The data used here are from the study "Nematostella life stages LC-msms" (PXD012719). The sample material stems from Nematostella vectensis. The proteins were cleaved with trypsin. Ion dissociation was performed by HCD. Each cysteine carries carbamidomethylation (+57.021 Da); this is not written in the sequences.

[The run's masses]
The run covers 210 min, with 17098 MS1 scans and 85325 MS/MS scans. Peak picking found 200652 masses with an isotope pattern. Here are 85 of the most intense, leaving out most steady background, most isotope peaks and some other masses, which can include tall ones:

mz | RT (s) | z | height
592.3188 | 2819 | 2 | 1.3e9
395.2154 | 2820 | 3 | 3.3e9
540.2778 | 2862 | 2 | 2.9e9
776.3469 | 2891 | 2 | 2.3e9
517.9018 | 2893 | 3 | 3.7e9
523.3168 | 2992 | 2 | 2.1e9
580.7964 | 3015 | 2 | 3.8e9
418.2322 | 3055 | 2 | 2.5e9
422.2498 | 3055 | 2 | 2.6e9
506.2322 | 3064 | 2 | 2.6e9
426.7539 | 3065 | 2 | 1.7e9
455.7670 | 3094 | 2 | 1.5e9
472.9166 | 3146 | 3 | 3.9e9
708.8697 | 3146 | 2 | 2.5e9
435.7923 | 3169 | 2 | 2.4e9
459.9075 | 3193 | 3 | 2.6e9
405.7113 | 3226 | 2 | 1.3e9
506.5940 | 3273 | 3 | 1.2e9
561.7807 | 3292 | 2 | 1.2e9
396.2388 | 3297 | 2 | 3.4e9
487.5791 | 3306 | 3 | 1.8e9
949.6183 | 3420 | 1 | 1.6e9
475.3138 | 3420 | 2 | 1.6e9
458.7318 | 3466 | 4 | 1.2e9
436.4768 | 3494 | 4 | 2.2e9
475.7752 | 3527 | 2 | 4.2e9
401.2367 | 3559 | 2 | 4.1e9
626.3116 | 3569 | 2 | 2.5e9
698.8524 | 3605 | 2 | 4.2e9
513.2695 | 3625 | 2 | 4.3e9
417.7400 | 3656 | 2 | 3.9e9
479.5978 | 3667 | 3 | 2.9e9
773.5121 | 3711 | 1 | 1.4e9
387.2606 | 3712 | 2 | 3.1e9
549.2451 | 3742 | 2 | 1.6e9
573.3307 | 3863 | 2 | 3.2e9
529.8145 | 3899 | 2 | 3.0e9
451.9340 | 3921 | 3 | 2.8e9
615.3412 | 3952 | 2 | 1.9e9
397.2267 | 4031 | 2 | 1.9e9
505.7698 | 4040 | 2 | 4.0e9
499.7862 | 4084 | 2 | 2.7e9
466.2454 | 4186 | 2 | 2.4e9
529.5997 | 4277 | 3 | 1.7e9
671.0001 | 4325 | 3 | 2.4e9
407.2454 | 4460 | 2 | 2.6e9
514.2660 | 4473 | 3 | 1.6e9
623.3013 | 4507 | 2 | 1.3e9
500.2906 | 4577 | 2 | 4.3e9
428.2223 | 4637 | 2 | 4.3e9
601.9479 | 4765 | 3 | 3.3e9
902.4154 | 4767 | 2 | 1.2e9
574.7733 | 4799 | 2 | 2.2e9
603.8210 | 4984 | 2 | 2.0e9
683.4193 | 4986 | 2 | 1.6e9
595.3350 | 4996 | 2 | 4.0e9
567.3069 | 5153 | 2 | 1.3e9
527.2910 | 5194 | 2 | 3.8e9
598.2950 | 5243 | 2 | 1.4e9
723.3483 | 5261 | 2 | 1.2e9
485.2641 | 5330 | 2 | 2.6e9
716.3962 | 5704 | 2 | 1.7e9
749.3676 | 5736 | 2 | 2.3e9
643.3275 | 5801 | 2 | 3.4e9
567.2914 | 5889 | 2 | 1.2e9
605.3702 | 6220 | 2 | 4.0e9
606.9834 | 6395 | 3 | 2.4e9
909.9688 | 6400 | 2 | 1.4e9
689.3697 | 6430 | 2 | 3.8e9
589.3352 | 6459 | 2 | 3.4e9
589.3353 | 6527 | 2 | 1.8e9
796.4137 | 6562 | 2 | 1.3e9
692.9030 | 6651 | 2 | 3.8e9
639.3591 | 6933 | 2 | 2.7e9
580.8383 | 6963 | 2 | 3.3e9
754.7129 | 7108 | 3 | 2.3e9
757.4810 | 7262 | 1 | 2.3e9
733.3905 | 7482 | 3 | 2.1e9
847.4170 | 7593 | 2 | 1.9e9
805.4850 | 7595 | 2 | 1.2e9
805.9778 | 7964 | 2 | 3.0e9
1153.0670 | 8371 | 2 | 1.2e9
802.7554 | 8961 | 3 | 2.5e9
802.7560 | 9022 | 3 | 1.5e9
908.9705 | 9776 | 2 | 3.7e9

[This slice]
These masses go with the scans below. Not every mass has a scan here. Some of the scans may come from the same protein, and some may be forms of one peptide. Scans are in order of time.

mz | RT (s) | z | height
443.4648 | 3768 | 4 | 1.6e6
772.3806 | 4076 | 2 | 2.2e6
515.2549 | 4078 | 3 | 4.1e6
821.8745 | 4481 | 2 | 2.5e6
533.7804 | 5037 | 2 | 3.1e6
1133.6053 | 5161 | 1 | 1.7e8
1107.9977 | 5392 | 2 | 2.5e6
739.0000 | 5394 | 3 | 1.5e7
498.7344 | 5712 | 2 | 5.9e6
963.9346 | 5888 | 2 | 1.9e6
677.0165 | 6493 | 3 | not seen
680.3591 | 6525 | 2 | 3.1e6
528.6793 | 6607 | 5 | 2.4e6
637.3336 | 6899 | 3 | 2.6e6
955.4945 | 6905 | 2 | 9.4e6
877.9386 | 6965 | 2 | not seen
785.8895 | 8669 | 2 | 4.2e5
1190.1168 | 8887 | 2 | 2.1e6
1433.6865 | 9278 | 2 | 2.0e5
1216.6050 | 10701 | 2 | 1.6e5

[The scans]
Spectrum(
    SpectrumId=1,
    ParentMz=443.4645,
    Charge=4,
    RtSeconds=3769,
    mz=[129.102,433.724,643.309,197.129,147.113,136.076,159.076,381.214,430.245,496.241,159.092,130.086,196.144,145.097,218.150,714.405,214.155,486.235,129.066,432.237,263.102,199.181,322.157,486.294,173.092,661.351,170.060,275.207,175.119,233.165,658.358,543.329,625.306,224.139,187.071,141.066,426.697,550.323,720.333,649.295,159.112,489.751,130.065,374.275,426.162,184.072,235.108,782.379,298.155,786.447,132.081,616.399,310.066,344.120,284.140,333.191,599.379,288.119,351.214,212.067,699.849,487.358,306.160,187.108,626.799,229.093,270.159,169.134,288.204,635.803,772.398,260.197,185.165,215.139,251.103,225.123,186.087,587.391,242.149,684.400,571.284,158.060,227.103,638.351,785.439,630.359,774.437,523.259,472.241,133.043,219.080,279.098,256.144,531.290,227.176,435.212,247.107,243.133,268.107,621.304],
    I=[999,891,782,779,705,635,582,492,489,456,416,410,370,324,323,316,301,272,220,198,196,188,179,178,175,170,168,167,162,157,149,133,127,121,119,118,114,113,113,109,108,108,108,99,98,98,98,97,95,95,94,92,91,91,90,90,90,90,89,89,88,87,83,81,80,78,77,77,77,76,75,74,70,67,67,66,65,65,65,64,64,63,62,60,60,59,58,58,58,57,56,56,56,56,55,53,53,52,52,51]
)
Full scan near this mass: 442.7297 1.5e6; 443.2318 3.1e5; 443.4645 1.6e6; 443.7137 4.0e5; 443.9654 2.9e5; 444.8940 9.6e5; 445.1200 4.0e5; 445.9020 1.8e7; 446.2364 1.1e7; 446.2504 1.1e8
Assignments:
y(1)-H2O+ 129.102
y(1)-NH3+ 130.086
C(cam) immonium 133.043
Y immonium 136.076
y(1)+ 147.113
a(2)+ 159.076
W immonium 159.092
b(2)+ 187.071
y(2)+ 275.207
y(3)+ 374.275
y(7)++ 432.237
y(4)+ 487.358
y(8)++ 489.751
y(9)++ 571.284
y(5)-NH3+ 599.379
y(5)+ 616.399
y(10)-H2O++ 626.799
y(10)++ 635.803
y(11)++ 699.849
Peptide: DAWKEYDSCELVKK (prob. 0.99)
Source protein: S-formylglutathione hydrolase (NEMVEDRAFT_v1g243067, A7S5U3)
Probable second peptide in the scan: NNDLPWK, charge 2, m/z 443.73; its peaks: b(2)+ 229.093, y(2)+ 333.191, b(3)+ 344.120, y(3)+ 430.245, y(4)+ 543.329, y(5)+ 658.358, y(6)+ 772.398

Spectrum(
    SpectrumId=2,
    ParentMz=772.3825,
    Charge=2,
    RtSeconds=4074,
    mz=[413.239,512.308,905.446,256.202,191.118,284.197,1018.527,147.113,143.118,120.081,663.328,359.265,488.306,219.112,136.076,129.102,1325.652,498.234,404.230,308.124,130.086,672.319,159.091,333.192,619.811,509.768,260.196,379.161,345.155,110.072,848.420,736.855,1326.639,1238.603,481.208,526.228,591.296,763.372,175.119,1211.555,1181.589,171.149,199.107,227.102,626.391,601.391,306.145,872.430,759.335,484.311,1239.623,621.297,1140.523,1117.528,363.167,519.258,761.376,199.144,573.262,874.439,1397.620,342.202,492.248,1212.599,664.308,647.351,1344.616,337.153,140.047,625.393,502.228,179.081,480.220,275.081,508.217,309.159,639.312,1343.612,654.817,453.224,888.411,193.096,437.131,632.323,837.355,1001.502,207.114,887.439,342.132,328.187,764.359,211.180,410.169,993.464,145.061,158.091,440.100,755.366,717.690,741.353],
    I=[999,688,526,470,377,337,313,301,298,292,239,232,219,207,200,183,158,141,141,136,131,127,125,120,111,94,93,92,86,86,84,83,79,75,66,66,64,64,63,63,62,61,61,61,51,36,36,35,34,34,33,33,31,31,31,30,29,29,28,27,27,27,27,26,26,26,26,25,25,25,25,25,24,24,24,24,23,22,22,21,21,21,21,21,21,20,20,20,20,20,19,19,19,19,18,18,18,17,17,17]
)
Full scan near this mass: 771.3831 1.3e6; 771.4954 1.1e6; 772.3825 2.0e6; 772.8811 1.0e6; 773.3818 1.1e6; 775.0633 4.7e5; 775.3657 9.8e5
Assignments:
F immonium 120.081
y(1)-H2O+ 129.102
y(1)-NH3+ 130.086
Y immonium 136.076
int. SG 145.061
y(1)+ 147.113
W immonium 159.091
a(2)+ 191.118
b(2)+ 219.112
b(3)+ 306.145
int. SGY 308.124
y(2)+ 333.192
b(4)-H2O+ 345.155
b(4)+ 363.167
y(3)+ 404.230
y(8)++ 453.224
a(5)+ 498.234
y(4)-NH3+ 502.228
b(5)-H2O+ 508.217
y(9)++ 509.768
y(4)+ 519.258
b(5)+ 526.228
y(10)++ 591.296
y(11)++ 619.811
b(6)-H2O+ 621.297
b(6)+ 639.312
y(5)+ 647.351
y(12)-NH3++ 654.817
y(12)++ 663.328
y(13)++ 736.855
precursor-H2O++ 763.372
y(7)+ 848.420
y(8)-H2O+ 887.439
y(8)-NH3+ 888.411
y(8)+ 905.446
y(9)-NH3+ 1001.502
y(9)+ 1018.527
b(11)+ 1140.523
y(10)+ 1181.589
b(12)+ 1211.555
y(11)+ 1238.603
y(12)+ 1325.652
Peptide: AFSGYLGSNKDAWK (prob. 0.99)
Source protein: S-formylglutathione hydrolase (NEMVEDRAFT_v1g243067, A7S5U3)

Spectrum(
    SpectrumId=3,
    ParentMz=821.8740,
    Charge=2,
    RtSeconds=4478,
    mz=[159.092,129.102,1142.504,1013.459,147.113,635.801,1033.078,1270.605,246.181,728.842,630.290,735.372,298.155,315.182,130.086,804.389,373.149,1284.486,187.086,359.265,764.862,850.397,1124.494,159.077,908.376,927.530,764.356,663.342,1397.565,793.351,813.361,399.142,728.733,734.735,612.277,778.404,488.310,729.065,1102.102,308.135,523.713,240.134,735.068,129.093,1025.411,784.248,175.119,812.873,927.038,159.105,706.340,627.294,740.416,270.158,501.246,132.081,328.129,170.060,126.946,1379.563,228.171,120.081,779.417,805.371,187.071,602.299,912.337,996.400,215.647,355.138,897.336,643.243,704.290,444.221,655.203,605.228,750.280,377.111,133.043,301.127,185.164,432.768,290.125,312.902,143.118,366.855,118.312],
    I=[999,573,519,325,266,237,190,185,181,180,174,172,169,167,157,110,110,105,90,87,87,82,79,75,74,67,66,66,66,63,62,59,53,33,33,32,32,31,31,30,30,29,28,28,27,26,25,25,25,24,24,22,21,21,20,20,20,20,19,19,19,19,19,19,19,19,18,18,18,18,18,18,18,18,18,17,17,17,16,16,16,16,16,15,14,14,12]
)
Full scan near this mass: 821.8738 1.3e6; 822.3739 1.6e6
Against scan 1, the neutral mass is about 128.10 Da lighter. Shared peaks include that scan's b(2)+ and y(1)+. Shifted by that mass, divided by the ion's charge: that scan's y(3)+ to 246.181 (y(2)+ here), y(4)+ to 359.265 (y(3)+ here), y(5)+ to 488.310 (y(4)+ here), y(11)++ to 635.801 (y(10)++ here).
Assignments:
y(1)-H2O+ 129.102
y(1)-NH3+ 130.086
C(cam) immonium 133.043
y(1)+ 147.113
a(2)+ 159.077
W immonium 159.092
b(2)+ 187.071
y(2)-H2O+ 228.171
y(2)+ 246.181
int. WK 315.182
b(3)-H2O+ 355.138
y(3)+ 359.265
b(3)+ 373.149
int. SCE 377.111
int. WKE 444.221
y(4)+ 488.310
b(4)+ 501.246
b(5)-H2O+ 612.277
y(10)-NH3++ 627.294
b(5)+ 630.290
y(10)++ 635.801
y(11)++ 728.842
y(6)+ 735.372
y(12)++ 764.356
y(12)++ isotope 764.862
b(6)+ 793.351
precursor-H2O++ 812.873
precursor-NH3++ 813.361
y(7)+ 850.397
b(7)+ 908.376
y(8)+ 1013.459
y(9)-H2O+ 1124.494
y(9)+ 1142.504
y(10)+ 1270.605
b(10)+ 1284.486
b(11)-H2O+ 1379.563
b(11)+ 1397.565
Peptide: DAWKEYDSCELVK (prob. 0.99)
Source protein: S-formylglutathione hydrolase (NEMVEDRAFT_v1g243067, A7S5U3)

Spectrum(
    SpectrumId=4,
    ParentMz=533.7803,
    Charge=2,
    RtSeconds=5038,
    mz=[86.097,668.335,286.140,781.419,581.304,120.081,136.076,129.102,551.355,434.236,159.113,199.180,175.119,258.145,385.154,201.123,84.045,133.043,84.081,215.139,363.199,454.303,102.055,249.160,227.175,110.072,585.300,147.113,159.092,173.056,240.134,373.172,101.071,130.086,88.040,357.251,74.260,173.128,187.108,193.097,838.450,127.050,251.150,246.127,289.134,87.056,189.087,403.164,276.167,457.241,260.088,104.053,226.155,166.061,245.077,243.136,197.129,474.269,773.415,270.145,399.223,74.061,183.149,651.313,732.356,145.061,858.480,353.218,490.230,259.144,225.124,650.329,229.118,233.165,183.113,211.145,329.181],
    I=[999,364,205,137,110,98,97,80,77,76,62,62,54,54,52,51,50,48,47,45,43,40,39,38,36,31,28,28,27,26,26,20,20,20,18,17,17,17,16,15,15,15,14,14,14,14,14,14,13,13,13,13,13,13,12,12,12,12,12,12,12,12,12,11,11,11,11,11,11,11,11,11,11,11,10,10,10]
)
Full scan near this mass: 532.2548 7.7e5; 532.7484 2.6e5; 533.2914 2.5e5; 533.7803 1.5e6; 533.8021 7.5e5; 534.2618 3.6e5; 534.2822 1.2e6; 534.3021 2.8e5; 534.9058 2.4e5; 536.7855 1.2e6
Assignments:
T immonium 74.061
L/I immonium 86.097
D immonium 88.040
F immonium 120.081
a(2)+ 145.061
b(2)+ 173.056
int. LS-CO 173.128
y(1)+ 175.119
int. LS-H2O 183.113
int. ST 189.087
int. IL-CO 199.180
int. LS 201.123
int. IL 227.175
int. DI 229.118
a(3)+ 258.145
y(2)+ 276.167
b(3)+ 286.140
y(3)+ 363.199
b(4)+ 399.223
y(4)+ 434.236
y(5)+ 581.304
y(6)-H2O+ 650.329
y(6)-NH3+ 651.313
y(6)+ 668.335
y(7)+ 781.419
Peptide: GDILSFASTR (prob. 0.99)
Source protein: Activator 1 subunit 5 (NEMVEDRAFT_v1g166542, A7S523)
Probable second peptide in the scan: ELCLPPPKL, charge 2, m/z 533.80; its peaks: b(2)+ 243.136, y(3)+ 357.251, b(3)+ 403.164, y(4)+ 454.303, y(5)+ 551.355

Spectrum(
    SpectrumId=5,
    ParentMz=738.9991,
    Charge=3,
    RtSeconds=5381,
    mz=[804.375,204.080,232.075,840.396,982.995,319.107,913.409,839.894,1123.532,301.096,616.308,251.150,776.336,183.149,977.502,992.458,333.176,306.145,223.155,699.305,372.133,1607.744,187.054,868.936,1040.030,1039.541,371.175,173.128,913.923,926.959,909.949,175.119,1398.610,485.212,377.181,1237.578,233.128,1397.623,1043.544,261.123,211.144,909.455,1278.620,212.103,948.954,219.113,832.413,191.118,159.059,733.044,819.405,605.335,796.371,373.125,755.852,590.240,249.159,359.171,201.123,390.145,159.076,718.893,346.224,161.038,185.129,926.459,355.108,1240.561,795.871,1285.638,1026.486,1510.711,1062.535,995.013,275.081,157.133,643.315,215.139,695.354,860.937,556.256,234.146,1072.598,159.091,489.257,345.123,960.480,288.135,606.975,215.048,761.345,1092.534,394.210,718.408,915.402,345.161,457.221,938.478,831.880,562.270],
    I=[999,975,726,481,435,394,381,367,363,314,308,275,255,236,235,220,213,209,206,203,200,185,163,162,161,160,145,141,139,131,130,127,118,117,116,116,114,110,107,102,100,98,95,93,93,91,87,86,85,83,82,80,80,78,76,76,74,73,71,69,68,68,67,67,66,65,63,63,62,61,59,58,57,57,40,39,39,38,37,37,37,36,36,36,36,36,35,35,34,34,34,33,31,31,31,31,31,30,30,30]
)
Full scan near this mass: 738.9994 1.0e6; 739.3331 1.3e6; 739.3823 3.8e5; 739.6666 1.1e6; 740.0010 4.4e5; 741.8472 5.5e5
Assignments:
int. AS 159.076
W immonium 159.091
int. PI-CO 183.149
int. AF-CO 191.118
a(2)+ 204.080
int. PI 211.144
int. NP 212.103
int. AF 219.113
int. IH-CO 223.155
b(2)+ 232.075
int. IH 251.150
int. CN 275.081
int. SAF-H2O 288.135
b(3)-H2O+ 301.096
int. SAF 306.145
b(3)+ 319.107
y(3)+ 333.176
int. PIC 371.175
b(4)-H2O+ 372.133
int. ASAF 377.181
b(4)+ 390.145
y(9)++ 562.270
b(6)-H2O+ 590.240
y(5)+ 616.308
int. PICNPI 695.354
y(11)++ 699.305
y(12)++ 755.852
y(6)+ 776.336
y(13)-NH3++ 795.871
y(13)-NH3++ isotope 796.371
y(13)++ 804.375
y(14)++ 839.894
y(14)++ isotope 840.396
y(16)++ 948.954
y(17)++ 992.458
y(8)+ 1026.486
y(9)+ 1123.532
y(10)+ 1237.578
y(13)+ 1607.744
Peptide: CASAFAPICNPIHCPWGEK (prob. 0.99)
Source protein: S-formylglutathione hydrolase (NEMVEDRAFT_v1g243067, A7S5U3)

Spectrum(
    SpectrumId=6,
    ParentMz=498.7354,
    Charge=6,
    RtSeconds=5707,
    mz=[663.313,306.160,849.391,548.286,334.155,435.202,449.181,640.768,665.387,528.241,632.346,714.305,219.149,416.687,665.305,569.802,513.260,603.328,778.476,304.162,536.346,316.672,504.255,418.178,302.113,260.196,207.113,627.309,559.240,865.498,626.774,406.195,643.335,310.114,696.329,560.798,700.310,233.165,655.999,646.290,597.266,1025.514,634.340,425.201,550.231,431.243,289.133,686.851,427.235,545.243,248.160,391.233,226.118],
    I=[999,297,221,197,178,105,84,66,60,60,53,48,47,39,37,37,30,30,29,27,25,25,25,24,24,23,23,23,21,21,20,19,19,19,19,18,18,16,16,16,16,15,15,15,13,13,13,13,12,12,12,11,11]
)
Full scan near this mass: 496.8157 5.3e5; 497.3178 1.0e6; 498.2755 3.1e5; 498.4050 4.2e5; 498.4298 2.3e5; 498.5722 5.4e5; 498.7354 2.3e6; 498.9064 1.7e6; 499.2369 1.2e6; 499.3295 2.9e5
Assignments:
y(2)+ 248.160
y(7)++ 427.235
b(4)-NH3+ 435.202
y(9)-H2O++ 504.255
y(9)++ 513.260
b(9)-H2O++ 550.231
b(9)++ 559.240
y(10)-H2O++ 560.798
y(10)++ 569.802
y(5)+ 603.328
y(11)-H2O++ 634.340
b(10)++ 640.768
y(11)++ 643.335
y(12)++ 686.851
b(11)++ 714.305
y(9)+ 1025.514
Peptide: KHEGYDHSYYFVSSFIGDHIAFHTK with an M+2 precursor (prob. 0.90)
Source protein: S-formylglutathione hydrolase (NEMVEDRAFT_v1g243067, A7S5U3)

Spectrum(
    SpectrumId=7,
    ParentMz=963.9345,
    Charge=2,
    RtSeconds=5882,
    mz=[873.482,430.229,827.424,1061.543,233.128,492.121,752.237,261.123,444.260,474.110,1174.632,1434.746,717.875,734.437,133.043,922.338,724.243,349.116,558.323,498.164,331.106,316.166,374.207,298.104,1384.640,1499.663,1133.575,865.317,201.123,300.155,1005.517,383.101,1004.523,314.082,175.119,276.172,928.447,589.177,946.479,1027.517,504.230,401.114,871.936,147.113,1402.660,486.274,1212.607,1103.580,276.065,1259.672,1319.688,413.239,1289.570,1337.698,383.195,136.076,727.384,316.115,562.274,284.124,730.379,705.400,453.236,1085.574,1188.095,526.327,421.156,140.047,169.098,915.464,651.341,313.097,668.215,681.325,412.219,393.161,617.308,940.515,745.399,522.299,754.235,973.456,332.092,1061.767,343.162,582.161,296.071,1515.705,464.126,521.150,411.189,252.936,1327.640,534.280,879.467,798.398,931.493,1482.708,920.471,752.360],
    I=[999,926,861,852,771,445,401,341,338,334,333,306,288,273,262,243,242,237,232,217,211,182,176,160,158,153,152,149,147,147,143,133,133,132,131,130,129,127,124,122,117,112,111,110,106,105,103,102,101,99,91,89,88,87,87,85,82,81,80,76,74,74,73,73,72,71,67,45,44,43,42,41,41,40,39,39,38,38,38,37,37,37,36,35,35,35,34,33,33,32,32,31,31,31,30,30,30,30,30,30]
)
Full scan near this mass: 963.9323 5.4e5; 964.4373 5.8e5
Assignments:
a(1)+ 133.043
Y immonium 136.076
y(1)+ 147.113
b(2)+ 276.065
b(4)+ 521.150
b(5)+ 668.215
y(7)+ 730.379
y(8)+ 827.424
y(9)+ 940.515
y(10)-H2O+ 1085.574
y(10)+ 1103.580
y(12)+ 1259.672
Peptide: CDMNFGVYIPPQAASEK (prob. 0.90)
Source protein: S-formylglutathione hydrolase (NEMVEDRAFT_v1g243067, A7S5U3)

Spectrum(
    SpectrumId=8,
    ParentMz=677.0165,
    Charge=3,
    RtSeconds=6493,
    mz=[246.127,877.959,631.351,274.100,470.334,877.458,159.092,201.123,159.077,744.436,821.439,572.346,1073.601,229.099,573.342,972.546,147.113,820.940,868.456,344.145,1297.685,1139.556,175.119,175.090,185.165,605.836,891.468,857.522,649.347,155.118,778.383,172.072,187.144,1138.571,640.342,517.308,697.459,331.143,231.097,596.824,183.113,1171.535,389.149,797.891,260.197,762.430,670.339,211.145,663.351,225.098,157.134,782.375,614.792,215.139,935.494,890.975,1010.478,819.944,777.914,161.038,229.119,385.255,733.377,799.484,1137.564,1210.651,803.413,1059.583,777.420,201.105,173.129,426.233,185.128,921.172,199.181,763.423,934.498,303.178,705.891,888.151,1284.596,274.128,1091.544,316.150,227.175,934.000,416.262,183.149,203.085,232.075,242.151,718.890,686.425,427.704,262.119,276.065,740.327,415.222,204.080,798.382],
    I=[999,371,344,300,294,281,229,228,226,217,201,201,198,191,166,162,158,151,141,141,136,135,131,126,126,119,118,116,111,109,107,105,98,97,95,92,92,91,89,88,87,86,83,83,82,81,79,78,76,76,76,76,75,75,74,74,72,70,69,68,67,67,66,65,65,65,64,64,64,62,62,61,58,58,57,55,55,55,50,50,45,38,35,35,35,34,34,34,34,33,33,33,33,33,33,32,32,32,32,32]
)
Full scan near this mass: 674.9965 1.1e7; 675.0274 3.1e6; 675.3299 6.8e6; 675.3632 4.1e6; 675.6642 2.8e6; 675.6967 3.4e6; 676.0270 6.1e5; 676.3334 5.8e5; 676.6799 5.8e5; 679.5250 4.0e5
Assignments:
y(1)+ 175.119
a(2)+ 246.127
y(2)+ 303.178
int. LDD 344.145
b(3)+ 389.149
y(3)+ 416.262
y(4)+ 517.308
y(10)-H2O++ 596.824
y(10)++ 605.836
y(5)+ 631.351
y(11)-H2O++ 640.342
y(11)++ 649.347
precursor-H2O+++ 670.339
y(12)++ 705.891
y(6)+ 744.436
y(13)++ 762.430
y(14)++ 819.944
y(7)+ 857.522
y(15)-H2O++ 868.456
y(15)++ 877.458
y(15)++ isotope 877.959
y(16)++ 934.000
y(16)++ isotope 934.498
y(8)+ 972.546
y(9)+ 1073.601
y(10)+ 1210.651
y(11)+ 1297.685
Peptide: CLDDLISHTDIINTIQR with an M+2 precursor (prob. 0.99)
Source protein: Activator 1 subunit 5 (NEMVEDRAFT_v1g166542, A7S523)

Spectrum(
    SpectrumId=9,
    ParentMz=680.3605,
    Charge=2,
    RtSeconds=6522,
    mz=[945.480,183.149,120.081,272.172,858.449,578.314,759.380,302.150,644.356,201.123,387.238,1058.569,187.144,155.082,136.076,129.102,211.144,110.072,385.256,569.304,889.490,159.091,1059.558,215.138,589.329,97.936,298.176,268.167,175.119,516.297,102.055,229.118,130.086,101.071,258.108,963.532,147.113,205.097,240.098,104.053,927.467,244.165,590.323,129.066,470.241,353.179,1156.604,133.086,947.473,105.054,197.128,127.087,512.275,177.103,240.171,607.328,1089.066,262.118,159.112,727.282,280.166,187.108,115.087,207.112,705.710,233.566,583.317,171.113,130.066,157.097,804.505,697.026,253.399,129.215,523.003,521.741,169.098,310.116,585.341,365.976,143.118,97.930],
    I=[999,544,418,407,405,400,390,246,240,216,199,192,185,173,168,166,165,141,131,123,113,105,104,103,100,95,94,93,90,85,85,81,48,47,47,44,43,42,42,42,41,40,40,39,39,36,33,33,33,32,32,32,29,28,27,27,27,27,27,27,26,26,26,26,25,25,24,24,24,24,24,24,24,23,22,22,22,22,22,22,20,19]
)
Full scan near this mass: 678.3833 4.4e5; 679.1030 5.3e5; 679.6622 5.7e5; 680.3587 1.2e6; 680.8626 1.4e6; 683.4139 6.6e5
Assignments:
Q immonium 101.071
M immonium 104.053
F immonium 120.081
int. GP-CO 127.087
int. GP 155.082
int. SV-CO 159.112
int. SV-H2O 169.098
y(1)+ 175.119
a(2)+ 177.103
int. PL-CO 183.149
int. SV 187.108
int. LS 201.123
b(2)+ 205.097
int. PL 211.144
int. GPL 268.167
y(2)+ 272.172
int. PLS-H2O 280.166
int. PLS 298.176
b(3)+ 302.150
y(3)+ 385.256
int. QMLP 470.241
int. PLSVD 512.275
y(4)+ 516.297
y(10)-H2O++ 569.304
y(10)++ 578.314
y(5)+ 644.356
y(6)+ 759.380
y(7)+ 858.449
y(8)-H2O+ 927.467
y(8)+ 945.480
y(9)+ 1058.569
Peptide: FGPLSVDQMLPR (prob. 0.99)
Source protein: Activator 1 subunit 5 (NEMVEDRAFT_v1g166542, A7S523)

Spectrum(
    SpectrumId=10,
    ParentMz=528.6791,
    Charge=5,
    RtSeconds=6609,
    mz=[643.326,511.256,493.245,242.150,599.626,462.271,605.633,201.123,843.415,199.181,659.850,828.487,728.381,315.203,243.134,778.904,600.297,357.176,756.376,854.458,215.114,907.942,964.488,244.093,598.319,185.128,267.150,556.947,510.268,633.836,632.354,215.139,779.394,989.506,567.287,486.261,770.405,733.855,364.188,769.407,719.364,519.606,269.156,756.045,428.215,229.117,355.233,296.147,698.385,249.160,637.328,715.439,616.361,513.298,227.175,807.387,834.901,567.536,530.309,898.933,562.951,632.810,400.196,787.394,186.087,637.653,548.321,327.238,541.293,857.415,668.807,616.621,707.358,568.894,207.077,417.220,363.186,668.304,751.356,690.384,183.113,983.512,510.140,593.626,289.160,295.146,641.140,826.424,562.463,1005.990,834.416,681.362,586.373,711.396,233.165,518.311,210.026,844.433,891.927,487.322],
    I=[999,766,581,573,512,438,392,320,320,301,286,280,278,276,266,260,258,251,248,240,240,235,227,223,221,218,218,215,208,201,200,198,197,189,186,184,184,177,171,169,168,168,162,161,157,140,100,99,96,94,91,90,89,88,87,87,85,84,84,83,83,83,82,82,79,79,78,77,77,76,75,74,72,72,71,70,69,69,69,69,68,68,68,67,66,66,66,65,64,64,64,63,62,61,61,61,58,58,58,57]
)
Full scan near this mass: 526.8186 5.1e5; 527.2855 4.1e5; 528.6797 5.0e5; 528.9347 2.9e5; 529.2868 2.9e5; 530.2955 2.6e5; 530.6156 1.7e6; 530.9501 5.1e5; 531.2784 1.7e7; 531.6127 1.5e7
Assignments:
y(2)-NH3+ 201.123
b(3)+ 242.150
y(3)+ 315.203
a(4)+ 327.238
b(4)+ 355.233
int. LQD 357.176
int. YVH 400.196
int. ALQD 428.215
y(4)+ 462.271
y(13)+++ 519.606
b(6)+ 598.319
y(15)+++ 605.633
y(16)+++ 643.326
y(11)++ 659.850
b(7)+ 711.396
y(18)+++ 719.364
y(12)++ 728.381
y(13)++ 778.904
b(15)-H2O++ 826.424
y(14)-H2O++ 834.416
y(14)-NH3++ 834.901
y(14)++ 843.415
y(15)-H2O++ 898.933
y(15)++ 907.942
y(16)++ 964.488
Peptide: GLALQDILEETHSYVHRVDFPAK with an M+1 precursor (prob. 0.99)
Source protein: Activator 1 subunit 5 (NEMVEDRAFT_v1g166542, A7S523)

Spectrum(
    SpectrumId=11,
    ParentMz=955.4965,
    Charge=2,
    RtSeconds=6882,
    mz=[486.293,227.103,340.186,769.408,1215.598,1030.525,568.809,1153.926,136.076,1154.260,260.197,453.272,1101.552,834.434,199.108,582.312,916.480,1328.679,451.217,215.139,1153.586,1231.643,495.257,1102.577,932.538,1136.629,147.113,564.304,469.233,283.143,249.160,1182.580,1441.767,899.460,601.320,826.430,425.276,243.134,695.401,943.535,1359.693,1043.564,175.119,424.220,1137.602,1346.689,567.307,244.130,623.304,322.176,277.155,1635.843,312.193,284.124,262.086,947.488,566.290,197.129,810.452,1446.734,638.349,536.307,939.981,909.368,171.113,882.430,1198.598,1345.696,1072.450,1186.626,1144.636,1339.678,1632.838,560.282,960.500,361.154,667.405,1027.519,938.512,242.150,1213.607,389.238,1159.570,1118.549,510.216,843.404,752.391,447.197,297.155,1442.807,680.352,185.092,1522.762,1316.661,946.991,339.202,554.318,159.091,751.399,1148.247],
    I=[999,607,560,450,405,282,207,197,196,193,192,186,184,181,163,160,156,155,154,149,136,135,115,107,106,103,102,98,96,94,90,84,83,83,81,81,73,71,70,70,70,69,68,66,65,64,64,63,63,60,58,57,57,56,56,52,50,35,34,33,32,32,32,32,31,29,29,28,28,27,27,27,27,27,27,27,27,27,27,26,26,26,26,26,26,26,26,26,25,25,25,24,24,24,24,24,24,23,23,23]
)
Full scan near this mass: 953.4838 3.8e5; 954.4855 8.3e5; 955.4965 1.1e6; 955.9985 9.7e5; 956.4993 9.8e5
Assignments:
y(1)+ 147.113
int. PE-CO 199.108
a(2)+ 215.139
int. PE 227.103
b(2)+ 243.134
y(2)+ 260.197
int. PAD 284.124
a(3)+ 312.193
b(3)-H2O+ 322.176
b(3)+ 340.186
y(3)+ 389.238
int. NANF 447.197
b(4)-H2O+ 451.217
int. LPEL 453.272
b(4)+ 469.233
y(4)+ 486.293
int. PADPE 510.216
a(5)+ 554.318
b(5)-H2O+ 564.304
b(5)+ 582.312
y(5)+ 601.320
int. PADPEI 623.304
int. PELINA 638.349
a(6)+ 667.405
b(6)+ 695.401
y(7)-H2O+ 751.399
y(7)-NH3+ 752.391
y(7)+ 769.408
y(15)++ 834.434
y(8)-NH3+ 899.460
y(8)+ 916.480
precursor-NH3++ 946.991
precursor-NH3++ isotope 947.488
y(9)+ 1030.525
y(10)+ 1101.552
y(11)+ 1215.598
y(12)+ 1328.679
y(13)+ 1441.767
Peptide: ELPELINANFPADPEIK (prob. 0.99)
Source protein: S-formylglutathione hydrolase (NEMVEDRAFT_v1g243067, A7S5U3)

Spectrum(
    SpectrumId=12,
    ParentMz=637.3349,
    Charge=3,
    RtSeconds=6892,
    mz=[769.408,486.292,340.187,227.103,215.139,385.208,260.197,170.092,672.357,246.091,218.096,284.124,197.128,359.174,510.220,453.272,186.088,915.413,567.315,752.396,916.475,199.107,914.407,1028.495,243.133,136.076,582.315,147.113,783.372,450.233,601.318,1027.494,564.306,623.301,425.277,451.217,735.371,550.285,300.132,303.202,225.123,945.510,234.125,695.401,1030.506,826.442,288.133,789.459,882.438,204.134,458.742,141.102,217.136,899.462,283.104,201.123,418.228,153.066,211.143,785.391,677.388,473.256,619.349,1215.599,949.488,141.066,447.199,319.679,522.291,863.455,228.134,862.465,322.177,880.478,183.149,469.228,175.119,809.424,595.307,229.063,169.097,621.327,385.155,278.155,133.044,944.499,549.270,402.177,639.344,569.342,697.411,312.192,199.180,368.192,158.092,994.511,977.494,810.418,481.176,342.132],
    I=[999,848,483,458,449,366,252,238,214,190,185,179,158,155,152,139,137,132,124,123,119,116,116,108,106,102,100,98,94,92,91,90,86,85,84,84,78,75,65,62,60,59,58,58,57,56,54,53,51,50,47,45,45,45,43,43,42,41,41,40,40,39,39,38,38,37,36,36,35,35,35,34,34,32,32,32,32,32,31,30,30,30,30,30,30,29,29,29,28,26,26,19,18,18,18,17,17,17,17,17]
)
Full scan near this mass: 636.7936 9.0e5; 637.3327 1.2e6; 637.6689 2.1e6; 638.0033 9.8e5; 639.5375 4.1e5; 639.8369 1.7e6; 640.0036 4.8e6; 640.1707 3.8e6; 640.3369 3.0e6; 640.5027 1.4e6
Same neutral mass as scan 11, at another charge and at about the same time. The peaks in common include that scan's b(6)+, y(1)+, y(2)+, y(4)+, y(5)+, y(7)+, y(8)+ and y(11)+.
Assignments:
int. PA-CO 141.102
y(1)+ 147.113
int. NA-CO 158.092
int. PA 169.097
int. LP-CO 183.149
int. NA 186.088
int. PE-CO 199.107
int. LP 211.143
a(2)+ 215.139
b(2)-H2O+ 225.123
int. PE 227.103
int. IN 228.134
b(2)+ 243.133
y(2)+ 260.197
int. PAD 284.124
int. NAN 300.132
a(3)+ 312.192
b(3)-H2O+ 322.177
b(3)+ 340.187
int. DPE 342.132
y(7)++ 385.208
int. NANF 447.199
y(8)-NH3++ 450.233
b(4)-H2O+ 451.217
int. LPEL 453.272
y(8)++ 458.742
b(4)+ 469.228
y(4)+ 486.292
int. PADPE 510.220
b(5)-H2O+ 564.306
int. PELIN 567.315
b(5)+ 582.315
y(5)+ 601.318
int. PADPEI 623.301
y(6)+ 672.357
b(6)-H2O+ 677.388
b(6)+ 695.401
y(7)+ 769.408
b(8)-H2O+ 862.465
b(8)-NH3+ 863.455
b(8)+ 880.478
y(8)+ 916.475
b(9)-NH3+ 977.494
b(9)+ 994.511
y(11)+ 1215.599
Peptide: ELPELINANFPADPEIK (prob. 0.99)
Source protein: S-formylglutathione hydrolase (NEMVEDRAFT_v1g243067, A7S5U3)
Probable second peptide in the scan: NMLMSFMDVGK, charge 2, m/z 636.79; its peaks: y(2)+ 204.134, b(2)+ 246.091, y(3)+ 303.202, b(3)+ 359.174, y(4)+ 418.228, y(5)+ 549.270, y(7)+ 783.372, y(8)+ 914.407, y(9)+ 1027.494

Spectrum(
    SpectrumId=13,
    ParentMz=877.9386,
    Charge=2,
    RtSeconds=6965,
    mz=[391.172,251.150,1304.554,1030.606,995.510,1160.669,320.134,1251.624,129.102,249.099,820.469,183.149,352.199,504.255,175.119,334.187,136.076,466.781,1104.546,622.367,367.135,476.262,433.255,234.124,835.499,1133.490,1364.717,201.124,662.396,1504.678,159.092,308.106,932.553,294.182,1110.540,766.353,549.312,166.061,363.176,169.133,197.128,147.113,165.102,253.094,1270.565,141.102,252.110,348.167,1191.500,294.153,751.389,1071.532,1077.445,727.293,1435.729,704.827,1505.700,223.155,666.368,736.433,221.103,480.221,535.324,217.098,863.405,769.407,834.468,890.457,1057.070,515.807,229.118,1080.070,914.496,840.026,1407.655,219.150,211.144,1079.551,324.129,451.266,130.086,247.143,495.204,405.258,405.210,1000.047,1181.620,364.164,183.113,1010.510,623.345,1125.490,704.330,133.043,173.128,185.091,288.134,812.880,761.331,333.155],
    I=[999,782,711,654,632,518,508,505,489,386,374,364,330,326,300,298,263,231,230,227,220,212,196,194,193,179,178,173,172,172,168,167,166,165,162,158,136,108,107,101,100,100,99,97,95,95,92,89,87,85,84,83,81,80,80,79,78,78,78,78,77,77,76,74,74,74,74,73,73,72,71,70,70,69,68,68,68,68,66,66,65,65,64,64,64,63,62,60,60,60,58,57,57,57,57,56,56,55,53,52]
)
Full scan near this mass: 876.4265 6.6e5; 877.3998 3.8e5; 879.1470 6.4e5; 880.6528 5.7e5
Assignments:
y(1)-H2O+ 129.102
y(1)-NH3+ 130.086
y(1)+ 147.113
a(2)+ 221.103
b(2)+ 249.099
y(2)+ 294.182
b(3)+ 320.134
a(4)+ 363.176
b(4)+ 391.172
y(3)-NH3+ 405.210
a(5)+ 476.262
b(5)+ 504.255
y(4)+ 535.324
y(5)+ 666.368
b(7)+ 766.353
y(7)+ 890.457
y(9)+ 1104.546
y(10)+ 1251.624
y(11)+ 1364.717
y(12)+ 1435.729
Peptide: [-17.0265]-QHAAIFDVSHMLQFK (prob. 0.99)
Source protein: Aminomethyltransferase (NEMVEDRAFT_v1g137645, A7SY95)

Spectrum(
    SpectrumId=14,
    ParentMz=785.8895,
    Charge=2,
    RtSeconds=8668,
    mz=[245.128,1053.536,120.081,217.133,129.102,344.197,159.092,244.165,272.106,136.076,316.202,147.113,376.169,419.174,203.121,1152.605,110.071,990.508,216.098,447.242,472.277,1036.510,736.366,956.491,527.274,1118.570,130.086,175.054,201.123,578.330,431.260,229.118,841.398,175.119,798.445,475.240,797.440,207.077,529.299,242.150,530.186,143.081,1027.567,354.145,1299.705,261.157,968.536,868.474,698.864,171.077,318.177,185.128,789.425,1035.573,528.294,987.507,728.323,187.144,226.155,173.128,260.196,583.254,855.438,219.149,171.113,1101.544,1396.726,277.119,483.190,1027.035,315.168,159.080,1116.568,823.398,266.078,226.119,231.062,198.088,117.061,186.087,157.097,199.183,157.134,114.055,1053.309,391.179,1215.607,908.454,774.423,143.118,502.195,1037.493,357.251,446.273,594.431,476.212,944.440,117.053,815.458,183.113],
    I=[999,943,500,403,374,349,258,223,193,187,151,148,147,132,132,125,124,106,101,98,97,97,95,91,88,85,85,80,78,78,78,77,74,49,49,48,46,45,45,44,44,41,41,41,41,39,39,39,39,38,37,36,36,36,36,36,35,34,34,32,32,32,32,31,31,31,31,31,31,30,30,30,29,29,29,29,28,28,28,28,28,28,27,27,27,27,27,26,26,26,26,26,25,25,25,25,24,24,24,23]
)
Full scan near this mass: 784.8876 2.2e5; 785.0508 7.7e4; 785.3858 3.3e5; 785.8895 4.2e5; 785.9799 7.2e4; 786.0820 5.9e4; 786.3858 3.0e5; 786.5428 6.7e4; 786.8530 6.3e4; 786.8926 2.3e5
Assignments:
F immonium 120.081
y(1)-H2O+ 129.102
y(1)-NH3+ 130.086
Y immonium 136.076
y(1)+ 147.113
b(1)+ 175.054
y(2)+ 261.157
b(2)+ 272.106
y(3)+ 318.177
int. PFV 344.197
a(3)+ 391.179
b(3)+ 419.174
y(4)+ 431.260
int. PTNY 476.212
y(9)++ 527.274
y(5)+ 578.330
y(12)++ 698.864
int. PTNYFL 736.366
y(7)+ 855.438
y(8)+ 956.491
y(9)-NH3+ 1036.510
y(9)+ 1053.536
y(10)+ 1152.605
y(12)+ 1396.726
Peptide: [+43.0058]-MPFVPTNYFLGNK (prob. 0.90)
Source protein: Aminomethyltransferase (NEMVEDRAFT_v1g137645, A7SY95)

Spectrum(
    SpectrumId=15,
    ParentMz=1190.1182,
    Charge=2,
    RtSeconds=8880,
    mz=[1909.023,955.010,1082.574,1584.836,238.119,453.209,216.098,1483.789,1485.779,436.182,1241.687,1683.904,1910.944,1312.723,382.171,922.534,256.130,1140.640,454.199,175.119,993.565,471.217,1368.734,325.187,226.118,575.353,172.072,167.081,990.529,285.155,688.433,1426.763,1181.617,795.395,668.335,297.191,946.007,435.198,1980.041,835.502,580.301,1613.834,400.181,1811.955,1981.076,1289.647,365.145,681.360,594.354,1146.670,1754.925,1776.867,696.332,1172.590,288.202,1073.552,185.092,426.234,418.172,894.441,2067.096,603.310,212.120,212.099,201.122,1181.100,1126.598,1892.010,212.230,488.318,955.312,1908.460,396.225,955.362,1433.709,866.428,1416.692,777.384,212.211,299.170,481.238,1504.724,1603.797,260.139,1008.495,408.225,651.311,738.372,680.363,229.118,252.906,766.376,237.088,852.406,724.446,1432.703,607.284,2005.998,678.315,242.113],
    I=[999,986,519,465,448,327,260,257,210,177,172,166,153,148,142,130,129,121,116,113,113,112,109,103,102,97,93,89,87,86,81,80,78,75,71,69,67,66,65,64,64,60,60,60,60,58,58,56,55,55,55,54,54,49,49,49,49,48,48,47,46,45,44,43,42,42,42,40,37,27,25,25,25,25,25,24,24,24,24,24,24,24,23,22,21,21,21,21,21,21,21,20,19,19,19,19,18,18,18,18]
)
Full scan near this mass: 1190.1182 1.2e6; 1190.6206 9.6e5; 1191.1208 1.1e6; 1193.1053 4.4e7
Assignments:
y(1)+ 175.119
b(5)+ 603.310
y(6)+ 680.363
b(6)+ 766.376
y(7)-H2O+ 777.384
y(7)+ 795.395
y(8)+ 866.428
b(7)+ 894.441
y(10)+ 1126.598
precursor-H2O++ 1181.100
y(11)+ 1289.647
y(13)+ 1485.779
b(13)+ 1584.836
y(14)+ 1613.834
y(15)+ 1776.867
y(17)+ 2005.998
Peptide: YPITQYQPVYFIADSFLSAR (prob. 0.45)
Source protein: phenylalanine 4-monooxygenase (NEMVEDRAFT_v1g237576, A7SX22), if the peptide is right

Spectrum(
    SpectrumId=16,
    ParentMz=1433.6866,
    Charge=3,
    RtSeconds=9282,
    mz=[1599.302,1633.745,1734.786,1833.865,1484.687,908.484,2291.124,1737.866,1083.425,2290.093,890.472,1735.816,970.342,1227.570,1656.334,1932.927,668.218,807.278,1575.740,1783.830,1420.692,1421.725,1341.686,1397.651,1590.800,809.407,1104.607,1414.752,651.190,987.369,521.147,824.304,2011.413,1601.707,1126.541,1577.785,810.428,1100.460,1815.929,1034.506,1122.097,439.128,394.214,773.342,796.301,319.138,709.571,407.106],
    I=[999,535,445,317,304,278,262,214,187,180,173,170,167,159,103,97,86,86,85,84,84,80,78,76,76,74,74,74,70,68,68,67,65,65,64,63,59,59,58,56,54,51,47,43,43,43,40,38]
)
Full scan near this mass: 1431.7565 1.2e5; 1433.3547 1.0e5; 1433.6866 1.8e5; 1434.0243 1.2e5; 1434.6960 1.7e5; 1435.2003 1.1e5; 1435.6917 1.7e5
Assignments:
int. NFG 319.138
b(3)+ 407.106
b(4)+ 521.147
b(5)-NH3+ 651.190
b(5)+ 668.218
b(7)-NH3+ 807.278
b(7)+ 824.304
b(8)-NH3+ 970.342
b(8)+ 987.369
b(9)-NH3+ 1083.425
b(9)+ 1100.460
y(10)+ 1227.570
y(12)+ 1397.651
y(13)+ 1484.687
y(28)-NH3++ 1590.800
y(28)++ 1599.302
y(19)+ 2290.093
Peptide: CDMNFGVYIPPQAASEKVPVFYWLSGLTCTEQNFVTK with an M+2 precursor (prob. 0.80); or CDMNFGVYIPPQ[+0.9840]AASEKVPVFYWLSGLTCTEQNFVTK with an M+1 precursor (prob. 0.10)
Source protein: S-formylglutathione hydrolase (NEMVEDRAFT_v1g243067, A7S5U3)

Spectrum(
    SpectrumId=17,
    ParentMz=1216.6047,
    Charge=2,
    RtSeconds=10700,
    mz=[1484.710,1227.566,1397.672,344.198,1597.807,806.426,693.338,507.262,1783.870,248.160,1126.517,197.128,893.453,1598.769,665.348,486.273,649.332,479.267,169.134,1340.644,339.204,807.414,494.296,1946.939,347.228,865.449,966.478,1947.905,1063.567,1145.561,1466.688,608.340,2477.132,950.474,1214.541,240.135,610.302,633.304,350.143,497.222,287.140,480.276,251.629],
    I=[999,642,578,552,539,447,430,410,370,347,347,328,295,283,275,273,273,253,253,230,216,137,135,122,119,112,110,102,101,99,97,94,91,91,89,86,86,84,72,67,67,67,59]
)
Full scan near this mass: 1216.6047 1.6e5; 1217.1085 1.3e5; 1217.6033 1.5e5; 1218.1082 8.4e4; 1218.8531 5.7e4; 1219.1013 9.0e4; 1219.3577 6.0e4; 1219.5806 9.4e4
Assignments:
int. PV-CO 169.134
int. PV 197.128
b(2)+ 240.135
y(2)+ 248.160
b(3)+ 339.204
int. PVF 344.198
y(3)+ 347.228
b(4)+ 486.273
y(4)+ 494.296
int. FYW 497.222
int. PVFY 507.262
y(5)+ 608.340
int. FYWL 610.302
b(5)+ 649.332
int. PVFYW 693.338
int. PVFYWL 806.426
y(7)+ 865.449
y(8)+ 966.478
y(9)+ 1126.517
y(19)++ 1145.561
y(10)+ 1227.566
y(11)+ 1340.644
y(12)+ 1397.672
b(12)+ 1466.688
y(13)+ 1484.710
y(14)+ 1597.807
y(15)+ 1783.870
y(16)+ 1946.939
Peptide: [+43.0058]-VPVFYWLSGLTCTEQNFVTK (prob. 0.80)
Source protein: S-formylglutathione hydrolase (NEMVEDRAFT_v1g243067, A7S5U3), if the peptide is right

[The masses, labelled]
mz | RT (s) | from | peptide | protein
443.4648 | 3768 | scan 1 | DAWKEYDSCELVKK | S-formylglutathione hydrolase (A7S5U3)
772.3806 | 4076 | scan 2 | AFSGYLGSNKDAWK | S-formylglutathione hydrolase (A7S5U3)
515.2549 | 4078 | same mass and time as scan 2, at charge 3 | AFSGYLGSNKDAWK | S-formylglutathione hydrolase (A7S5U3)
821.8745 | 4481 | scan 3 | DAWKEYDSCELVK | S-formylglutathione hydrolase (A7S5U3)
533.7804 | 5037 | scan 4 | GDILSFASTR | Activator 1 subunit 5 (A7S523)
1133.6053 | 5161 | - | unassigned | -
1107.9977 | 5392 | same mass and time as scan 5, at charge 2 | CASAFAPICNPIHCPWGEK | S-formylglutathione hydrolase (A7S5U3)
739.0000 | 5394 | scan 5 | CASAFAPICNPIHCPWGEK | S-formylglutathione hydrolase (A7S5U3)
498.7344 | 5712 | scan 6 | KHEGYDHSYYFVSSFIGDHIAFHTK with an M+2 precursor | S-formylglutathione hydrolase (A7S5U3)
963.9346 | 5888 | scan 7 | CDMNFGVYIPPQAASEK | S-formylglutathione hydrolase (A7S5U3)
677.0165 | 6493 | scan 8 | CLDDLISHTDIINTIQR with an M+2 precursor | Activator 1 subunit 5 (A7S523)
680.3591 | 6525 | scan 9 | FGPLSVDQMLPR | Activator 1 subunit 5 (A7S523)
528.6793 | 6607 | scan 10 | GLALQDILEETHSYVHRVDFPAK with an M+1 precursor | Activator 1 subunit 5 (A7S523)
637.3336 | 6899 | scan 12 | ELPELINANFPADPEIK | S-formylglutathione hydrolase (A7S5U3)
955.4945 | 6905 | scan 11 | ELPELINANFPADPEIK | S-formylglutathione hydrolase (A7S5U3)
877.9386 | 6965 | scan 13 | [-17.0265]-QHAAIFDVSHMLQFK | Aminomethyltransferase (A7SY95)
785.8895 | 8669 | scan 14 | [+43.0058]-MPFVPTNYFLGNK | Aminomethyltransferase (A7SY95)
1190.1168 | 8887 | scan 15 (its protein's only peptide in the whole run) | YPITQYQPVYFIADSFLSAR (only a guess) | phenylalanine 4-monooxygenase (A7SX22), if the peptide is right (rests on one peptide)
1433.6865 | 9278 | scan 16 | CDMNFGVYIPPQAASEKVPVFYWLSGLTCTEQNFVTK with an M+2 precursor (uncertain) | S-formylglutathione hydrolase (A7S5U3)
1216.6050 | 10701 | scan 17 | [+43.0058]-VPVFYWLSGLTCTEQNFVTK (uncertain) | S-formylglutathione hydrolase (A7S5U3), if the peptide is right

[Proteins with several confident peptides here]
- Scans 1, 2, 3, 5, 6, 7, 11, 12 and 16: 8 peptides of S-formylglutathione hydrolase (NEMVEDRAFT_v1g243067, A7S5U3). These scans cover residues 28-64, 127-143, 168-210 and 254-278 of its 279 residues. Scan 17 may belong here too.
- Scans 4, 8, 9 and 10: 4 peptides of Activator 1 subunit 5 (NEMVEDRAFT_v1g166542, A7S523). These scans cover residues 21-37, 94-103, 165-176 and 265-287 of its 329 residues.
- Scans 13 and 14: 2 peptides of Aminomethyltransferase (NEMVEDRAFT_v1g137645, A7SY95). These scans cover residues 42-56 and 361-373 of its 373 residues.